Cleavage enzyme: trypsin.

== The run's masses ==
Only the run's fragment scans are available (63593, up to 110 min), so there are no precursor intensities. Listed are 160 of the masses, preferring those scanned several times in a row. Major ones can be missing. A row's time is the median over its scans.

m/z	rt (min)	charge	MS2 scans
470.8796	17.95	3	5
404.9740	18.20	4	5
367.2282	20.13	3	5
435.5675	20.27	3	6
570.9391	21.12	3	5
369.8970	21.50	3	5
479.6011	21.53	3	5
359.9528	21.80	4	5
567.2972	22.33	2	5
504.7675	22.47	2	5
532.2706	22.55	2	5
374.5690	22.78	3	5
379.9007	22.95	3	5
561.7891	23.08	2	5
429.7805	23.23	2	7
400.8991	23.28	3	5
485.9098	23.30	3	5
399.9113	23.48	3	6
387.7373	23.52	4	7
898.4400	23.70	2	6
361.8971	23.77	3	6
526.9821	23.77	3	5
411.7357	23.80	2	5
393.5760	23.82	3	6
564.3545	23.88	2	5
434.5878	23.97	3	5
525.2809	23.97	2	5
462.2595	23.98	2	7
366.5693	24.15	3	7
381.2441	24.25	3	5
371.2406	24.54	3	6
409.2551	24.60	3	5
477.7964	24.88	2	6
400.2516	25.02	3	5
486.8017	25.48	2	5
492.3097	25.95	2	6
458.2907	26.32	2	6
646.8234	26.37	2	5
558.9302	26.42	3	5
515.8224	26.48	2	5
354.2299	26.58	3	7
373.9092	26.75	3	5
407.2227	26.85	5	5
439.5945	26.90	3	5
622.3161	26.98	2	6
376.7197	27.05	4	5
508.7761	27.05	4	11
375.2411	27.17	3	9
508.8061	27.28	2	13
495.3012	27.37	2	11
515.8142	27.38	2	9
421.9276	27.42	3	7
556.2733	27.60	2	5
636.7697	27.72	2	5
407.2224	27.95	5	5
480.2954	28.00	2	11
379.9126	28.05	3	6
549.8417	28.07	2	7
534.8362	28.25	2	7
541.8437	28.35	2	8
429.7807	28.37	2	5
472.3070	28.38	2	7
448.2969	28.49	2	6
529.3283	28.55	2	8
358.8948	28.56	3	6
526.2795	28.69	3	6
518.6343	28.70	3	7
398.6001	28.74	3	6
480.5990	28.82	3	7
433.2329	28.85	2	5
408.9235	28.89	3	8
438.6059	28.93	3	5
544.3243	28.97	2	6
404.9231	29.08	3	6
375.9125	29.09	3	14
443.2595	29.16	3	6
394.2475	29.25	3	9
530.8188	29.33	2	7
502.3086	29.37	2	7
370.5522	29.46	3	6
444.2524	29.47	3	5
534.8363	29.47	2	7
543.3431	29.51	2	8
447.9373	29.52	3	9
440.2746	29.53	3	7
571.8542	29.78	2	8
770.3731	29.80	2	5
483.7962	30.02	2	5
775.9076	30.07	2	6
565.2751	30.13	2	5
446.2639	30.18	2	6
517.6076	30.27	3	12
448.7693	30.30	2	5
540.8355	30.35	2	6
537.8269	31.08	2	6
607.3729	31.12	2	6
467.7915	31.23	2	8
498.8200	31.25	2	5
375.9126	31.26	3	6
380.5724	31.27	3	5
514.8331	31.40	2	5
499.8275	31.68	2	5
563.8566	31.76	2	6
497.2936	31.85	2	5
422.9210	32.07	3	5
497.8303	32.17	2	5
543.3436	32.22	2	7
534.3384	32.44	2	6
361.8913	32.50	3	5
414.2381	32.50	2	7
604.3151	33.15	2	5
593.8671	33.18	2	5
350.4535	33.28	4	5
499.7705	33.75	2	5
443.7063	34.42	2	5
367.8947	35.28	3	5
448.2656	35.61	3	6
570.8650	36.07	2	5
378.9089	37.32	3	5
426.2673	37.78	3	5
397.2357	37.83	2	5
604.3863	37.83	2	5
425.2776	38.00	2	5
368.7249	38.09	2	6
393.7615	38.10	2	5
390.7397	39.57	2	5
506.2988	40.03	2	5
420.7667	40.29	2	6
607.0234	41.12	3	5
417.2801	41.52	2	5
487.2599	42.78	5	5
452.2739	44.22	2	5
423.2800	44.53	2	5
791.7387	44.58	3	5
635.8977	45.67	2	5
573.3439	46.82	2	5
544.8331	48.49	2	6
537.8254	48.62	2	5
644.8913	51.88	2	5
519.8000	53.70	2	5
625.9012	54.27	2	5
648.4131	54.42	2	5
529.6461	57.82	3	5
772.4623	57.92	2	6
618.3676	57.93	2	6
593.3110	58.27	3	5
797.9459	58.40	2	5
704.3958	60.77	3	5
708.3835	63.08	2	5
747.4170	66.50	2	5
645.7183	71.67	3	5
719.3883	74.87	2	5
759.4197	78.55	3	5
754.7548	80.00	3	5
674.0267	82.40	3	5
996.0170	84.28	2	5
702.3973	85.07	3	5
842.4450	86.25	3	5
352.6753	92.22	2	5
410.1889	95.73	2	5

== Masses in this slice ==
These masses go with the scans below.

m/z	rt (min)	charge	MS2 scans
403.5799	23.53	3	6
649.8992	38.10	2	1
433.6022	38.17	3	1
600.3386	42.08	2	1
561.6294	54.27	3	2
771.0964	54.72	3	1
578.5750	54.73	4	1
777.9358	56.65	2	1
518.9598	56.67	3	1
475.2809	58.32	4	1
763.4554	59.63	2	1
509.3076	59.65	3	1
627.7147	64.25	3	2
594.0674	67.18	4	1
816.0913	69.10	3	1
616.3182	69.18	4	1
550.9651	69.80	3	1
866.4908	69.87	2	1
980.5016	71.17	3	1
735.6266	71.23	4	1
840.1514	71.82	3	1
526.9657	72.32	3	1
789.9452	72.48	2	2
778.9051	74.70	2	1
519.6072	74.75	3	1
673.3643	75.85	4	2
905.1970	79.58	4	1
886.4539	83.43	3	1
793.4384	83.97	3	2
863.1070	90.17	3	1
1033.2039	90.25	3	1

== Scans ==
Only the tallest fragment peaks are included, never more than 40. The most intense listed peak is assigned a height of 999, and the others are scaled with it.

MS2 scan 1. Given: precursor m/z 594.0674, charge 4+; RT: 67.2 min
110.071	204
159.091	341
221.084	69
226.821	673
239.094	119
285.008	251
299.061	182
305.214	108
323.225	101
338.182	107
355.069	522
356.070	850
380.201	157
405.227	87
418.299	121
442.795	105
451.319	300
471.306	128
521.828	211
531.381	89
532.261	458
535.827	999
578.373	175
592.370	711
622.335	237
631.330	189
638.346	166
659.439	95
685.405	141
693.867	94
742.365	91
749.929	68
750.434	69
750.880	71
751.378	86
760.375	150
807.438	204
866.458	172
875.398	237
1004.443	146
Marked peaks: y2 338.18; y4 532.26; y5 631.33; y6 760.38; y7 875.40; y8 1004.44; b2^2 442.80; b3^2 471.31; b4^2 535.83; b5^2 592.37; b6^2 685.41; b7^2 749.93; b8^2 807.44; y6-H2O 742.37; imm. H 110.07; imm. W 159.09; tag ion 305.21; b7^2 13C 750.43
Hits:
- [TMTpro]-FK[TMTpro]GEIWEDEVGHYR, probability 99%

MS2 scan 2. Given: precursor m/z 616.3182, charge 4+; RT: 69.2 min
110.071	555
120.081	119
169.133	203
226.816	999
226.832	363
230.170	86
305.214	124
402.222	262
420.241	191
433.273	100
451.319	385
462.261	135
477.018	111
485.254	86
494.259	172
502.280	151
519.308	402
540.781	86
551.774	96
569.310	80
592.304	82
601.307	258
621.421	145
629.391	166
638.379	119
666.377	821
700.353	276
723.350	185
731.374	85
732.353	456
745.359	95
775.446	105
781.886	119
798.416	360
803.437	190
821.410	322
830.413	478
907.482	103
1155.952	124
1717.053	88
Marked peaks: y8^2 494.26; y9^2 551.77; y10^2 601.31; y12^2 732.35; y13^2 781.89; y14^2 830.41; b1 420.24; b2 519.31; b3 666.38; b4 803.44; b4^2 402.22; y8-CH4SO^2 462.26; y10-CH4SO^2 569.31; y10-H2O^2 592.30; y12-CH4SO^2 700.35; y12-H2O^2 723.35; y14-CH4SO^2 798.42; y14-H2O^2 821.41; a3 638.38; a4 775.45; imm. H 110.07; imm. F 120.08; tag ion 305.21
Hits:
- [TMTpro]-DVFHPVFDVDQQGRPVM[Oxidation]R, probability 99%

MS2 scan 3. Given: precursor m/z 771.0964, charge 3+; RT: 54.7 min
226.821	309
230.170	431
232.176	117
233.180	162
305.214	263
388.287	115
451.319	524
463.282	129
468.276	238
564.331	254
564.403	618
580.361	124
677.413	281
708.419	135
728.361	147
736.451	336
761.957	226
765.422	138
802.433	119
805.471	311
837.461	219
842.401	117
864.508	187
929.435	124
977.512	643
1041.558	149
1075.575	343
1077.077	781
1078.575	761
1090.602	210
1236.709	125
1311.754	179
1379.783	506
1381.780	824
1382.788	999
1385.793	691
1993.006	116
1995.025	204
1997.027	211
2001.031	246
Marked peaks: y1 451.32; y2 580.36; y3 708.42; y4 837.46; b1 468.28; b3 728.36; b4 842.40; b5 929.44; b8^2 802.43; precursor-NH3^3 765.42; tag ion 305.21
Hits:
- [TMTpro]-YMENSLK[TMTpro]EQEK[TMTpro], probability 90%
Probable second peptide in the scan: [TMTpro]-GTTLQGDLK[TMTpro]/2 at m/z 770.96, with b2 463.28; b3 564.33; y2 564.40; b4 677.41; y4 736.45; b5 805.47; y5 864.51; b8 1090.60

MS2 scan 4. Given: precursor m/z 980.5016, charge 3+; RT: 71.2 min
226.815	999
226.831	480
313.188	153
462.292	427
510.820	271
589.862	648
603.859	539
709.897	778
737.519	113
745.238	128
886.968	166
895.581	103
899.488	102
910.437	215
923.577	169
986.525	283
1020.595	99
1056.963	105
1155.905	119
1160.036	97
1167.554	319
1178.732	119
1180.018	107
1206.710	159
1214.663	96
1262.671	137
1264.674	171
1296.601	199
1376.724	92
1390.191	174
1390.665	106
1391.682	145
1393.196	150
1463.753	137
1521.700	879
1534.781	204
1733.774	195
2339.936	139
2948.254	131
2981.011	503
Marked peaks: y7 910.44; y9 1167.55; y10 1296.60; y12 1521.70; y14 1733.77; b1 737.52; b3 923.58; b3^2 462.29; b4^2 510.82; b5 1206.71; b5^2 603.86; b7^2 709.90; b10^2 886.97; a3 895.58
Hits:
- [TMTpro]-K[TMTpro]GEPWPDPQEWASYQTQQR, probability 90%

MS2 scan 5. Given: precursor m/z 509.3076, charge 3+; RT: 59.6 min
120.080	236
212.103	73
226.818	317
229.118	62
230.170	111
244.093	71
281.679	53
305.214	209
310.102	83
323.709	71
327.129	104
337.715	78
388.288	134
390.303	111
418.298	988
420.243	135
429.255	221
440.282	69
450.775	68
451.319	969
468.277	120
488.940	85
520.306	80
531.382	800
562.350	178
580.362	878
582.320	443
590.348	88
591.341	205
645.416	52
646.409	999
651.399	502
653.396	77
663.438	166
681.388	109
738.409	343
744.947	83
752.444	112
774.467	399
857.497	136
Marked peaks: y1 451.32; y2 580.36; y3 651.40; y4 752.44; b1 418.30; b2 531.38; b3 646.41; b4 774.47; y2-H2O 562.35; y2-H2O^2 281.68; b5-H2O 857.50; a1 390.30; internal LD 229.12; internal DQ 244.09; tag ion 305.21
Hits:
- [TMTpro]-LLDQTAEK[TMTpro], probability 99%

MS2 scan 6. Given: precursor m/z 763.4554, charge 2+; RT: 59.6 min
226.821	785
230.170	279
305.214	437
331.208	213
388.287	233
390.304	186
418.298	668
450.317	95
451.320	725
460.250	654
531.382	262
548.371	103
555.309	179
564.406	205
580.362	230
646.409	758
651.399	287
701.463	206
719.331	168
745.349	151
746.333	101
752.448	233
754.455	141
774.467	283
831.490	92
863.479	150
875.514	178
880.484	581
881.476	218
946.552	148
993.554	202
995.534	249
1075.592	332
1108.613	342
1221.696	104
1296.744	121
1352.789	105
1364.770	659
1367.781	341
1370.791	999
The same neutral mass as scan 5, at another charge and at about the same time. The peaks in common include scan 5's b1, b2, b3, b4, y1, y2, y3 and y4.
Marked peaks: y1 451.32; y2 580.36; y3 651.40; y4 752.45; y6 995.53; y7 1108.61; b1 418.30; b2 531.38; b3 646.41; b4 774.47; b5 875.51; b6 946.55; b7 1075.59; y5-NH3 863.48; a1 390.30; precursor-H2O^2 754.46; tag ion 305.21
Hits:
- [TMTpro]-LLDQTAEK[TMTpro], probability 99%

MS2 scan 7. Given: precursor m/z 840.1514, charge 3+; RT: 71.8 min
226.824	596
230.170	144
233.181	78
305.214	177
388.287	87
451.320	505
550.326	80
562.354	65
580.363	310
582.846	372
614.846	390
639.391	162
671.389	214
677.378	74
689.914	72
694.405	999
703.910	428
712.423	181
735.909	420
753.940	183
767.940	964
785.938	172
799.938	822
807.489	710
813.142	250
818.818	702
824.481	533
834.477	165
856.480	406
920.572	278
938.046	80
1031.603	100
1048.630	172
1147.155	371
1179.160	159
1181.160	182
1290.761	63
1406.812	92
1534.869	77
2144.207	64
Marked peaks: y1 451.32; y2 580.36; y3 694.41; y4 807.49; y5 920.57; y6 1048.63; y8 1290.76; b4^2 550.33; b5^2 614.85; b6^2 671.39; b7^2 735.91; b8^2 799.94; b9^2 856.48; y2-H2O 562.35; y3-NH3 677.38; y6-NH3 1031.60; b7-CH4SO 1406.81; b8-CH4SO 1534.87; precursor-CH4SO^3 818.82; precursor-NH3^3 834.48; tag ion 305.21
Hits:
- [TMTpro]-M[Oxidation]K[TMTpro]NTELEQLINEK[TMTpro], probability 99%

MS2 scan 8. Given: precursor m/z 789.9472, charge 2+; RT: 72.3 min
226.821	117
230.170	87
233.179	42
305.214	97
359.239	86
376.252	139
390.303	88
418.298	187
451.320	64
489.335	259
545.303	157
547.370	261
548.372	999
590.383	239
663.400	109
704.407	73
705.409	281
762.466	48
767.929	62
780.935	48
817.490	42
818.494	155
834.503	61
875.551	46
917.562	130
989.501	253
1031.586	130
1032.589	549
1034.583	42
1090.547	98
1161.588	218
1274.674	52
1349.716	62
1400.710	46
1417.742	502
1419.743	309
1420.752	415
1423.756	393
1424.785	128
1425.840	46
Marked peaks: y3 359.24; y5 545.30; y9 989.50; y10 1090.55; y11 1161.59; b1 418.30; b2 489.34; b3 590.38; b5 834.50; b7 1034.58; a1 390.30; precursor-H2O^2 780.94; tag ion 305.21
Hits:
- [TMTpro]-LATPFAEDAALR, probability 55%
- [TMTpro]-LATPFAEGEALR, probability 10%
The fragments do not clearly separate these candidates.

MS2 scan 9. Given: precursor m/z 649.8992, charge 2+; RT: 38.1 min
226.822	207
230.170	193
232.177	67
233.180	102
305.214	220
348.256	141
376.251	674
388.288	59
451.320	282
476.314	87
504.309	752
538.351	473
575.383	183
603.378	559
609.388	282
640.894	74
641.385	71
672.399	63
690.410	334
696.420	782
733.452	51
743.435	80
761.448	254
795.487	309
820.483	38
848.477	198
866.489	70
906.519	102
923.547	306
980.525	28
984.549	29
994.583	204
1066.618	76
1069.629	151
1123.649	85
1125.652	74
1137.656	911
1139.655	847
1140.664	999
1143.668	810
Marked peaks: y1 451.32; y2 538.35; y3 609.39; y4 696.42; y5 795.49; y6 923.55; b1 376.25; b2 504.31; b3 603.38; b4 690.41; b5 761.45; b6 848.48; y6-NH3 906.52; b4-H2O 672.40; b5-H2O 743.44; a1 348.26; a2 476.31; a3 575.38; a5 733.45; a6 820.48; precursor-H2O^2 640.89; precursor-NH3^2 641.39; tag ion 305.21
Hits:
- [TMTpro]-AQVSASK[TMTpro], probability 99%

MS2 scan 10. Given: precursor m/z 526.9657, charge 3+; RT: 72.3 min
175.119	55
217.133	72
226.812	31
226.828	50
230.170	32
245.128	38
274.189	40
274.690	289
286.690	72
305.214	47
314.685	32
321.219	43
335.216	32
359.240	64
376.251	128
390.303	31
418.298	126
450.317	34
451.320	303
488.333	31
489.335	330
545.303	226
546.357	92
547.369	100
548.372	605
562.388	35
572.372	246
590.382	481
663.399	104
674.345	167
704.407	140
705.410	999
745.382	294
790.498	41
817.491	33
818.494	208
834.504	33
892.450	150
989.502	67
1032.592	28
Marked peaks: y1 175.12; y3 359.24; y5 545.30; y6 674.35; y7 745.38; y8 892.45; y9 989.50; b1 418.30; b2 489.34; b3 590.38; b5 834.50; b3-H2O 572.37; a1 390.30; a3 562.39; tag ion 305.21
Hits:
- [TMTpro]-LATPFAEGEALR, probability 95%
- [TMTpro]-LATPFAEDAALR, probability 5%
The fragments do not clearly separate these candidates.

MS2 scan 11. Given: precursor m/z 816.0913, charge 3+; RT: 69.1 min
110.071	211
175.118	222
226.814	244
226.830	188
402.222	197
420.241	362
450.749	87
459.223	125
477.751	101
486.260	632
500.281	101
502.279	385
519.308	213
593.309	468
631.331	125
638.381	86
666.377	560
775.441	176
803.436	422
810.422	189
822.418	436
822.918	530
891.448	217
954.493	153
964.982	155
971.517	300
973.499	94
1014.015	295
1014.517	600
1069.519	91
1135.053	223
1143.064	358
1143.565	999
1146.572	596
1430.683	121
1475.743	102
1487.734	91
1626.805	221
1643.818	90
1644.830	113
Against scan 2, this peptide measures about 15.99 Da lighter. Recurring here: that scan's b1, b2, b3, b4 and b4^2. Moved by the same mass, divided by the ion's charge: scan 2's y8^2 to 486.26, y10^2 to 593.31, y14^2 to 822.42.
Marked peaks: y1 175.12; y4 502.28; y8 971.52; y8^2 486.26; y10^2 593.31; y14 1643.82; y14^2 822.42; y17^2 1014.02; b1 420.24; b2 519.31; b3 666.38; b4 803.44; b4^2 402.22; b5^2 450.75; b6^2 500.28; b8^2 631.33; b10 1475.74; y8-NH3 954.49; y8-NH3^2 477.75; y9-NH3 1069.52; y12-NH3 1430.68; y14-NH3 1626.81; a3 638.38; a4 775.44; precursor-NH3^3 810.42; internal PVFD 459.22; imm. H 110.07; y14^2 13C 822.92; y17^2 13C 1014.52; y14 13C 1644.83
Hits:
- [TMTpro]-DVFHPVFDVDQQGRPVMR, probability 99%

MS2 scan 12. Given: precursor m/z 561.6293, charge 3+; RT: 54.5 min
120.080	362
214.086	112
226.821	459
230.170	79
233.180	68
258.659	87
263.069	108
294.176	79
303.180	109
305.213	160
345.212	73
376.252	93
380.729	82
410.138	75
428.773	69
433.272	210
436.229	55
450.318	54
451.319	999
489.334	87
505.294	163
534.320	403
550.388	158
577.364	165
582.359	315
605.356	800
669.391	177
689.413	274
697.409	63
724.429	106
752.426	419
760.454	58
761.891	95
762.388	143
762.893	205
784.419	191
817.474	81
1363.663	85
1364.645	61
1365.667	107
Marked peaks: y1 451.32; y2 582.36; y3 669.39; y4 784.42; b1 433.27; b2 534.32; b3 605.36; b4 752.43; a3 577.36; a4 724.43; internal M[Oxidation]D 263.07; internal FM[Oxidation]D 410.14; imm. F 120.08; tag ion 305.21
Hits:
- [TMTpro]-QTAFM[Oxidation]DSMK[TMTpro], probability 99%

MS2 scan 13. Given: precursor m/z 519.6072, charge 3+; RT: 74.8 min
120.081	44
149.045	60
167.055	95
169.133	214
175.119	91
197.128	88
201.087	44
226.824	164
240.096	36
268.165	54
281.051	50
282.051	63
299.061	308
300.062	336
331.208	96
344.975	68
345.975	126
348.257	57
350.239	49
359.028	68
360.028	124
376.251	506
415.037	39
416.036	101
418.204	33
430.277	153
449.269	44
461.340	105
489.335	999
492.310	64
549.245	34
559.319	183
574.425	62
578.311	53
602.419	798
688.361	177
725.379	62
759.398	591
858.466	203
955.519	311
Marked peaks: y1 175.12; y4 418.20; y5 549.25; b1 376.25; b3 578.31; b4 725.38; a1 348.26; imm. F 120.08
Hits:
- [TMTpro]-ASDFVLAMGQ[Deamidated]GR, probability 60%

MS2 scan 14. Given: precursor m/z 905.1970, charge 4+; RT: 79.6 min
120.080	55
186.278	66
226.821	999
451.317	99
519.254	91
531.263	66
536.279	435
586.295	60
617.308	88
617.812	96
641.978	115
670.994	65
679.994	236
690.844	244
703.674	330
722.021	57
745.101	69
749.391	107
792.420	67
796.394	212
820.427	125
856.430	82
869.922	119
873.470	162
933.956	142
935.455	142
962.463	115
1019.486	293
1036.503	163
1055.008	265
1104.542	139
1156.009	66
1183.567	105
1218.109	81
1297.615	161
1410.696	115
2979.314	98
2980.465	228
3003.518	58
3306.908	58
Marked peaks: y4 536.28; y6 749.39; y7 820.43; y8 935.46; y9 1036.50; y10 1183.57; y11 1297.62; y12 1410.70; b7^2 617.31; b8^2 690.84; b10^2 796.39; b10^3 531.26; b11^2 869.92; b12^2 933.96; b13^2 962.46; b13^3 641.98; b14^2 1019.49; b14^3 679.99; b15^2 1055.01; b15^3 703.67; b16^2 1104.54; b18^2 1218.11; y4-NH3 519.25; imm. F 120.08; b7^2 13C 617.81
Hits:
- [TMTpro]-FETERHEFPNFQGNAVINFTDANVPYTR, probability 99%

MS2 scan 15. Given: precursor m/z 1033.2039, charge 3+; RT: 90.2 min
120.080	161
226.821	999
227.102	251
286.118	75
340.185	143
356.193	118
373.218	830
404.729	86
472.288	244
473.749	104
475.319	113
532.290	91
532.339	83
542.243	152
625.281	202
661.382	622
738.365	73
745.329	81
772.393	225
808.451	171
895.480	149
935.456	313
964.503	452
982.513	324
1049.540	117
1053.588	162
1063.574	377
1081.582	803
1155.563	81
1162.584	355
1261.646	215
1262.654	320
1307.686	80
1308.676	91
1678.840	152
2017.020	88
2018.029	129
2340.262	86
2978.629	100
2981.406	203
Marked peaks: y3 373.22; y4 472.29; y7 772.39; y8 935.46; y10 1162.58; y11 1261.65; y18 2017.02; b2 475.32; b3 532.34; b4 661.38; b5 808.45; b6 895.48; b7 982.51; b8 1081.58; b10 1307.69; y3-NH3 356.19; y19-H2O^2 1049.54; b7-H2O 964.50; b8-H2O 1063.57; a8 1053.59; internal PE 227.10; internal PEI 340.19; internal PEISD 542.24; imm. F 120.08; y11 13C 1262.65; y18 13C 2018.03
Hits:
- [TMTpro]-GLGEFSSVPEISDTLVNLYGNEVPTR, probability 99%

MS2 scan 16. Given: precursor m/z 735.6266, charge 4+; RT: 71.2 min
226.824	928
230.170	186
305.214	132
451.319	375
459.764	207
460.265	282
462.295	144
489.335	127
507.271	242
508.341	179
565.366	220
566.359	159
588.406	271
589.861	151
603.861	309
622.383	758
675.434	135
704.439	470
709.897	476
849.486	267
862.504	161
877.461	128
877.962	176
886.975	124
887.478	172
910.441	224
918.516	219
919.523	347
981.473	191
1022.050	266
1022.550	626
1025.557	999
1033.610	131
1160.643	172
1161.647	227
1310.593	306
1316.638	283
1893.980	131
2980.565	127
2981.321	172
Same neutral mass as scan 4, at another charge and at about the same time. Shared peaks include that scan's b3^2, b5^2, b7^2, b10^2 and y7.
Marked peaks: y7 910.44; y8 981.47; b3^2 462.30; b5^2 603.86; b7^2 709.90; b10^2 886.98; b10-H2O^2 877.96; tag ion 305.21; b10^2 13C 887.48
Hits:
- [TMTpro]-K[TMTpro]GEPWPDPQEWASYQTQQR, probability 90%
Probable second peptide in the scan: [TMTpro]-ALVSADGLEYGTVGGGK[TMTpro]/3 at m/z 734.75, with y1 451.32; b2 489.34; y2 508.34; y3 565.37; b3 588.41; y4 622.38; b4 675.43; b7 918.52; b9 1160.64

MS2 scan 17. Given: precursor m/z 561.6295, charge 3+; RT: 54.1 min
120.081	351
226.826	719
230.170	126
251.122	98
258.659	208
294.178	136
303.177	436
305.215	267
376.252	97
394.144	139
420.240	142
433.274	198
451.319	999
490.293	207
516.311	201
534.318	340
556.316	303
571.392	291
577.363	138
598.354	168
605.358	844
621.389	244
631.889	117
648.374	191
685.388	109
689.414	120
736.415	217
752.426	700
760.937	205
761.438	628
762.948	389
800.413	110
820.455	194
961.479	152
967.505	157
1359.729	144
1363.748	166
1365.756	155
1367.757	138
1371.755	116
The same precursor as scan 12 and at about the same time. A modification may sit on another residue here, which would move the fragments between the two sites. Shared peaks include scan 12's b1, b2, b3, b4 and y1.
Marked peaks: y1 451.32; y2 598.35; y3 685.39; y4 800.41; b1 433.27; b2 534.32; b3 605.36; b4 752.43; y3-CH4SO 621.39; y4-CH4SO 736.42; b2-H2O 516.31; a3 577.36; internal FMD 394.14; imm. F 120.08; tag ion 305.22
Hits:
- [TMTpro]-QTAFMDSM[Oxidation]K[TMTpro], probability 99%

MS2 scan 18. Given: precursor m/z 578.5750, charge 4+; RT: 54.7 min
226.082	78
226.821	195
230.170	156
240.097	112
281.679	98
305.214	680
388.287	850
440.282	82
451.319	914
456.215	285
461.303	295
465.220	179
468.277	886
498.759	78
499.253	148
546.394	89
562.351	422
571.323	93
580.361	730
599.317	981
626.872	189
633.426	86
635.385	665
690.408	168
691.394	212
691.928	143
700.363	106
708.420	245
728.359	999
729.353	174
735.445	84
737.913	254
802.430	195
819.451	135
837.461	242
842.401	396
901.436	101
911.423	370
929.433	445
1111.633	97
Same neutral mass as scan 3, at another charge and at about the same time. Shared peaks include that scan's b3, b4, b5, b8^2, y1, y2, y3 and y4.
Marked peaks: y1 451.32; y2 580.36; y3 708.42; y4 837.46; y5^2 635.39; y6^2 691.93; y7^2 735.45; b1 468.28; b2 599.32; b3 728.36; b4 842.40; b5 929.43; b7^2 737.91; b8^2 802.43; y2-H2O 562.35; y2-H2O^2 281.68; y3-H2O 690.41; y3-NH3 691.39; y4-H2O 819.45; y5-NH3^2 626.87; b5-H2O 911.42; a1 440.28; a2 571.32; a3 700.36; a5 901.44; internal LK[TMTpro] 546.39; internal SLK[TMTpro] 633.43; tag ion 305.21
Hits:
- [TMTpro]-YMENSLK[TMTpro]EQEK[TMTpro], probability 99%

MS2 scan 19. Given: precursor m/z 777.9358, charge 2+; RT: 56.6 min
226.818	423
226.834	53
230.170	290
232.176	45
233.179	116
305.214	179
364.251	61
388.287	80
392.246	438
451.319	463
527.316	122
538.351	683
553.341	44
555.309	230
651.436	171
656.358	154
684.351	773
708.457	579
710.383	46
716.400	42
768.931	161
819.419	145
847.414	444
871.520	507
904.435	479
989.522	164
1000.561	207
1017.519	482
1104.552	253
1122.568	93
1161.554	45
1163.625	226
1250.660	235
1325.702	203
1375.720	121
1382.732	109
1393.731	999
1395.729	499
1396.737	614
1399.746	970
Marked peaks: y1 451.32; y2 538.35; y3 651.44; y4 708.46; y5 871.52; y6 1000.56; y7 1163.63; b1 392.25; b2 555.31; b3 684.35; b4 847.41; b5 904.44; b6 1017.52; b7 1104.55; a1 364.25; a2 527.32; a3 656.36; a4 819.42; a6 989.52; precursor-H2O^2 768.93; tag ion 305.21
Hits:
- [TMTpro]-SYEYGLSK[TMTpro], probability 99%

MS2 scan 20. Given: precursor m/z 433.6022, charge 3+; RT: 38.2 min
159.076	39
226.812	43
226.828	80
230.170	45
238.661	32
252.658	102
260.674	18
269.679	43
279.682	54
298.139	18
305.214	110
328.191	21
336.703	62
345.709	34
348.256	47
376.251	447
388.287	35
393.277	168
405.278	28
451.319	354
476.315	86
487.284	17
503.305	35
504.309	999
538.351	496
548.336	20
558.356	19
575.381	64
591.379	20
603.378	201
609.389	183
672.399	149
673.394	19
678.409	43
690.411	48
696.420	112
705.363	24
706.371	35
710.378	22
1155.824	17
The same neutral mass as scan 9, in a different charge state and at about the same time. The peaks in common include that scan's b1, b2, b3, b4, y1, y2, y3 and y4.
Marked peaks: y1 451.32; y2 538.35; y2^2 269.68; y3 609.39; y4 696.42; b1 376.25; b2 504.31; b3 603.38; b4 690.41; y2-H2O^2 260.67; y3-H2O 591.38; y4-H2O 678.41; b2-NH3 487.28; b4-H2O 672.40; a1 348.26; a2 476.32; a3 575.38; internal SA 159.08; tag ion 305.21
Hits:
- [TMTpro]-AQVSASK[TMTpro], probability 99%

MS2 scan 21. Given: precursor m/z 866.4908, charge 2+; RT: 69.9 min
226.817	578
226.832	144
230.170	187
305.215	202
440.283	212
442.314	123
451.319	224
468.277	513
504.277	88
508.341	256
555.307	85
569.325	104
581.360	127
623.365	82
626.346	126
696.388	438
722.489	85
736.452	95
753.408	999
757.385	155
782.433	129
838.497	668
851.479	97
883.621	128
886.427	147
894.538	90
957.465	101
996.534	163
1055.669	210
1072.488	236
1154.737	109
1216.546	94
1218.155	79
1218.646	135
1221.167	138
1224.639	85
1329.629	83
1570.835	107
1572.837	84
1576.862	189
Marked peaks: y1 451.32; y2 508.34; y3 623.37; y4 736.45; y5 851.48; b2 555.31; b4 782.43; b6 996.53; b8 1224.64; tag ion 305.22
Hits:
- [TMTpro]-SYLNVDIDGK[TMTpro], probability 90%
- [TMTpro]-YSLNVDIDGK[TMTpro], probability 5%
The peaks leave doubt about the order of one residue pair.

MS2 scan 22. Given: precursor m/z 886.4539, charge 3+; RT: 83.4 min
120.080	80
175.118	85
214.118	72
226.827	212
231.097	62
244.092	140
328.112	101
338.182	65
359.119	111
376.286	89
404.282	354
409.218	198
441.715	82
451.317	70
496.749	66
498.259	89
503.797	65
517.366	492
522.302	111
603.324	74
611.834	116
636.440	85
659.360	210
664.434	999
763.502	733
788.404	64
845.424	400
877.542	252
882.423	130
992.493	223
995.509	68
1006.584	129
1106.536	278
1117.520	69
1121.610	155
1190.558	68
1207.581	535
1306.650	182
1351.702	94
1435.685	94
Marked peaks: y1 175.12; y2 338.18; y3 409.22; y4 522.30; y5 659.36; y6 788.40; y7 845.42; y8 992.49; y8^2 496.75; y9 1106.54; y10 1207.58; y11 1306.65; y12 1435.69; b1 404.28; b2 517.37; b3 664.43; b4 763.50; b5 877.54; b6 1006.58; b7 1121.61; b9 1351.70; y10-NH3 1190.56; a1 376.29; a3 636.44; internal VN 214.12; internal TE 231.10; internal NE 244.09; internal NED 359.12; imm. F 120.08
Hits:
- [TMTpro]-VLFVNEDTEVTNFGEHLAYR, probability 99%

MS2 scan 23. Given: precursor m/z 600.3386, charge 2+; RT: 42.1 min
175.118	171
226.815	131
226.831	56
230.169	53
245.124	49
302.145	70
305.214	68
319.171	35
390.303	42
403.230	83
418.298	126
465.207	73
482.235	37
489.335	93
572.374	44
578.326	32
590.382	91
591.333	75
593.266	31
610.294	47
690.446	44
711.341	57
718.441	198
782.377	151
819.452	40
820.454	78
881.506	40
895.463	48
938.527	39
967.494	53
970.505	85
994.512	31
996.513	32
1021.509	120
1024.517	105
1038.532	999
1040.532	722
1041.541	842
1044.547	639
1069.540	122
Marked peaks: y1 175.12; y3 319.17; y4 482.24; y5 610.29; y6 711.34; y7 782.38; b1 418.30; b2 489.34; b3 590.38; b4 718.44; b5 881.51; b6 938.53; y2-NH3 245.12; y3-NH3 302.15; y4-NH3 465.21; y5-NH3 593.27; b3-H2O 572.37; a1 390.30; a4 690.45; precursor-H2O^2 591.33; tag ion 305.21
Hits:
- [TMTpro]-LATQYGSR, probability 99%

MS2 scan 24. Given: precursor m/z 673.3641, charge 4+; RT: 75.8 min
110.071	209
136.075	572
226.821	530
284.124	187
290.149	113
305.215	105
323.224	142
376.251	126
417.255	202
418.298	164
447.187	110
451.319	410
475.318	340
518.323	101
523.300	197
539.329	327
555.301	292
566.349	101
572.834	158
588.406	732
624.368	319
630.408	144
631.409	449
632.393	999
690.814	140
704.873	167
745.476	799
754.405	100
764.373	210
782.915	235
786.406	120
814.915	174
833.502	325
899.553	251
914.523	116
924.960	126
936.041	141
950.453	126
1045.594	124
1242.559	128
Marked peaks: y6^2 555.30; y9^2 704.87; y10^2 786.41; y11^2 814.92; y13^2 924.96; b1 418.30; b3 632.39; b4 745.48; b6 899.55; y6-CH4SO 1045.59; y6-CH4SO^2 523.30; y10-CH4SO^2 754.41; y11-CH4SO^2 782.92; imm. Y 136.08; tag ion 305.22
Hits:
- [TMTpro]-LVDLPGYGYAEVPEEM[Oxidation]K[TMTpro]R, probability 99%

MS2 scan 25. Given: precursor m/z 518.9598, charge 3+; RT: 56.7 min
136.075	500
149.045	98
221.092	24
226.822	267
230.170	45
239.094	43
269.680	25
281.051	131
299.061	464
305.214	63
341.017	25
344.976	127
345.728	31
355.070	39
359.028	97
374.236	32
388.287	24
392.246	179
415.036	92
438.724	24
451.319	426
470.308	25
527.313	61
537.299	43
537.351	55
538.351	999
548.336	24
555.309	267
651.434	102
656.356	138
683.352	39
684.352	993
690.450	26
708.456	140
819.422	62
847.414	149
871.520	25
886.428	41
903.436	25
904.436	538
The same neutral mass as scan 19, in a different charge state and at about the same time. Shared peaks include scan 19's b3, b4, b5, y1, y2, y3, y4 and y5.
Marked peaks: y1 451.32; y2 538.35; y2^2 269.68; y3 651.43; y4 708.46; y5 871.52; b1 392.25; b2 555.31; b3 684.35; b4 847.41; b5 904.44; y4-H2O 690.45; y4-H2O^2 345.73; b2-H2O 537.30; b5-H2O 886.43; a2 527.31; a3 656.36; a4 819.42; internal YG 221.09; imm. Y 136.08; tag ion 305.21
Hits:
- [TMTpro]-SYEYGLSK[TMTpro], probability 99%

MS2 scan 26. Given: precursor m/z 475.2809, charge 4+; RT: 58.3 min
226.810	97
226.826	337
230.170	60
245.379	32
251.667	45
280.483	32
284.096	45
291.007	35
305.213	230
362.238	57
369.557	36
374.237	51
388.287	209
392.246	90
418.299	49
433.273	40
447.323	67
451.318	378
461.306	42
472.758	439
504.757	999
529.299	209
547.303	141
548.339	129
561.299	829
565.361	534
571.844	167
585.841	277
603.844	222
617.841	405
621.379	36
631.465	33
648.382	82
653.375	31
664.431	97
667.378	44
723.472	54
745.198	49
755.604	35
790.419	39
Marked peaks: y1 451.32; y2 565.36; y3 664.43; b1 418.30; b6^2 504.76; b7^2 561.30; b8^2 617.84; b9^2 667.38; y2-NH3 548.34; a2 447.32; tag ion 305.21
Hits:
- [TMTpro]-LGM[Oxidation]DRDIIVNK[TMTpro], probability 99%

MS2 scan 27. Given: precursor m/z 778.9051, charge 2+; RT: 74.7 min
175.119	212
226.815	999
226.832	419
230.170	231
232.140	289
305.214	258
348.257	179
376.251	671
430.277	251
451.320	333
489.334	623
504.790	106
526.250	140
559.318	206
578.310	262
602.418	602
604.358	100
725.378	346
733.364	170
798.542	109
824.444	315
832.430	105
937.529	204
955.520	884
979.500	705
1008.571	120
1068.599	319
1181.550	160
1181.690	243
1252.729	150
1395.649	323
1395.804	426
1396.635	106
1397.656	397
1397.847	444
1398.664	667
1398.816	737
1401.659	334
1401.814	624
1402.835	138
Marked peaks: y1 175.12; y2 232.14; y7 733.36; y8 832.43; y9 979.50; y11 1181.55; b1 376.25; b3 578.31; b4 725.38; b5 824.44; b6 937.53; b7 1008.57; a1 348.26; tag ion 305.21
Hits:
- [TMTpro]-ASDFVLAMGQ[Deamidated]GR, probability 95%

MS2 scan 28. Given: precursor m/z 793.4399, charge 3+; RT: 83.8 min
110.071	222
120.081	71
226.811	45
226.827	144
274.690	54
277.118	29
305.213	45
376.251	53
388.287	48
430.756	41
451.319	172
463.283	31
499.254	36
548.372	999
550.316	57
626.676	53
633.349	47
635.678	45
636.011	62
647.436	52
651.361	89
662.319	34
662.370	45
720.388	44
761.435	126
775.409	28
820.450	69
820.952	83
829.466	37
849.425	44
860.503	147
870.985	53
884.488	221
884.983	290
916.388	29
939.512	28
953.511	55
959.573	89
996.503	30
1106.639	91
Marked peaks: b3 662.37; b4 761.44; b5 860.50; b6 959.57; b7 1106.64; b12^2 820.45; b13^2 884.49; imm. H 110.07; imm. F 120.08; tag ion 305.21; b12^2 13C 820.95; b13^2 13C 884.98
Hits:
- [TMTpro]-IDEVVVFHPLGEQHIASIA, probability 85%

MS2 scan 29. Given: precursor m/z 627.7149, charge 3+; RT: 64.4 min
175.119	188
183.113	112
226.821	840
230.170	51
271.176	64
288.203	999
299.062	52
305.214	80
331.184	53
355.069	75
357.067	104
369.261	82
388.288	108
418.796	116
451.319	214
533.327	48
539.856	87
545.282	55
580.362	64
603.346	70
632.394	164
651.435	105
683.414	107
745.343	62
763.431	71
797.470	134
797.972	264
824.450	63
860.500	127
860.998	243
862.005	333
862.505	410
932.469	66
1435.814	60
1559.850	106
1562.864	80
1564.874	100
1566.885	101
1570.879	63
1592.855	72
Marked peaks: y1 175.12; y2 288.20; y5 603.35; y8 932.47; b1^2 369.26; b2^2 418.80; b4^2 539.86; b7^2 683.41; b9^2 797.47; y2-NH3 271.18; tag ion 305.21
Hits:
- [TMTpro]-K[TMTpro]VIEAESLDLR, probability 99%

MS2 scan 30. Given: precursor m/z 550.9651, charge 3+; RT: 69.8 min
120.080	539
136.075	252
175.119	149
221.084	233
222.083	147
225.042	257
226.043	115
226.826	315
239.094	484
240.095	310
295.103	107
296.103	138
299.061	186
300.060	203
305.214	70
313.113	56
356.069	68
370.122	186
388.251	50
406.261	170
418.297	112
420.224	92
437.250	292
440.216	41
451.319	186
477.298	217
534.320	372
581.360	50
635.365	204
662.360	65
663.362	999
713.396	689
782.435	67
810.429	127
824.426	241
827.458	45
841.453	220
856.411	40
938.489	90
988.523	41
Marked peaks: y1 175.12; y3 437.25; y5 713.40; y6 841.45; y7 988.52; b1 406.26; b2 477.30; b3 534.32; b4 663.36; b5 810.43; b6 938.49; y3-NH3 420.22; y6-NH3 824.43; a4 635.37; a5 782.44; internal YIY 440.22; imm. F 120.08; imm. Y 136.08; tag ion 305.21
Hits:
- [TMTpro]-TAGEFQYIYVR, probability 99%

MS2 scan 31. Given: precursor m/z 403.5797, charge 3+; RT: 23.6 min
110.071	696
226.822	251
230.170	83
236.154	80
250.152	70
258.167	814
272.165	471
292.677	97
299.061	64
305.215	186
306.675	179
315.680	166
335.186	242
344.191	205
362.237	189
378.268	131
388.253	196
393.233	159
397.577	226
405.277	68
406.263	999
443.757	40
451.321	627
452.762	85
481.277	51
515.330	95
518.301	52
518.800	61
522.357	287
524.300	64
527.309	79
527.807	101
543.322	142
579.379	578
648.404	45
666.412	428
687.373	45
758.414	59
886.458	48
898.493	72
Marked peaks: y1 451.32; y2 522.36; y3 579.38; b1 362.24; b5 687.37; b6 758.41; precursor-H2O^3 397.58; tag ion 305.22
Hits:
- [TMTpro]-GPNGGAK[TMTpro], probability 15%
- [TMTpro]-GPNGAGK[TMTpro], probability 10%
The peaks leave doubt about the order of one residue pair.

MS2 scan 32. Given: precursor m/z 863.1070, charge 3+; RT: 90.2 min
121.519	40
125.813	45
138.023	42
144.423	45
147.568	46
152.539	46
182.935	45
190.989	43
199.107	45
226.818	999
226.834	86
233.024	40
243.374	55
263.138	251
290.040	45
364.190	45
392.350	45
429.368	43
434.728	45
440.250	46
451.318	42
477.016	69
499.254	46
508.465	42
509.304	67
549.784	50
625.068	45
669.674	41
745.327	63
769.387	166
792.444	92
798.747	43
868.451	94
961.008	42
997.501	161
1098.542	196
Marked peaks: y2 263.14; y3 364.19; b2 509.30; b4 769.39; b5 868.45; b6 997.50; b7 1098.54; internal PTLQ 440.25
Hits:
- [TMTpro]-GFMEVETPTLQPVYGGAAATPF, probability 90%

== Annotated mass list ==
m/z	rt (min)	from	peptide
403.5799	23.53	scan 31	[TMTpro]-GPNGGAK[TMTpro] (only a guess)
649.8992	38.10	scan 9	[TMTpro]-AQVSASK[TMTpro]
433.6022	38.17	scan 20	[TMTpro]-AQVSASK[TMTpro]
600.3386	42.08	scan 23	[TMTpro]-LATQYGSR
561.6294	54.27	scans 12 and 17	[TMTpro]-QTAFM[Oxidation]DSMK[TMTpro]
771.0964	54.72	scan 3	[TMTpro]-YMENSLK[TMTpro]EQEK[TMTpro]
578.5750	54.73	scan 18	[TMTpro]-YMENSLK[TMTpro]EQEK[TMTpro]
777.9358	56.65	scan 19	[TMTpro]-SYEYGLSK[TMTpro]
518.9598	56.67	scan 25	[TMTpro]-SYEYGLSK[TMTpro]
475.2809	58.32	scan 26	[TMTpro]-LGM[Oxidation]DRDIIVNK[TMTpro]
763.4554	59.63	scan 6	[TMTpro]-LLDQTAEK[TMTpro]
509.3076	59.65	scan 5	[TMTpro]-LLDQTAEK[TMTpro]
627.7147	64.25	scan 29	[TMTpro]-K[TMTpro]VIEAESLDLR
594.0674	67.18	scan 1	[TMTpro]-FK[TMTpro]GEIWEDEVGHYR
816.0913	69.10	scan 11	[TMTpro]-DVFHPVFDVDQQGRPVMR
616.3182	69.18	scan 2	[TMTpro]-DVFHPVFDVDQQGRPVM[Oxidation]R
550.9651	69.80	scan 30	[TMTpro]-TAGEFQYIYVR
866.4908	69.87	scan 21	[TMTpro]-SYLNVDIDGK[TMTpro]
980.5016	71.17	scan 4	[TMTpro]-K[TMTpro]GEPWPDPQEWASYQTQQR
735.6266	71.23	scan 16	[TMTpro]-K[TMTpro]GEPWPDPQEWASYQTQQR
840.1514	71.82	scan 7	[TMTpro]-M[Oxidation]K[TMTpro]NTELEQLINEK[TMTpro]
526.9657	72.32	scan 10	[TMTpro]-LATPFAEGEALR
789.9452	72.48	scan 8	[TMTpro]-LATPFAEDAALR (uncertain)
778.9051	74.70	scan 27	[TMTpro]-ASDFVLAMGQ[Deamidated]GR
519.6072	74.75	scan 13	[TMTpro]-ASDFVLAMGQ[Deamidated]GR (uncertain)
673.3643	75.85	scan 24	[TMTpro]-LVDLPGYGYAEVPEEM[Oxidation]K[TMTpro]R
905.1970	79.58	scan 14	[TMTpro]-FETERHEFPNFQGNAVINFTDANVPYTR
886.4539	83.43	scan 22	[TMTpro]-VLFVNEDTEVTNFGEHLAYR
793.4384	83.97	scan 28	[TMTpro]-IDEVVVFHPLGEQHIASIA
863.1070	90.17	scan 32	[TMTpro]-GFMEVETPTLQPVYGGAAATPF
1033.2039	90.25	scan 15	[TMTpro]-GLGEFSSVPEISDTLVNLYGNEVPTR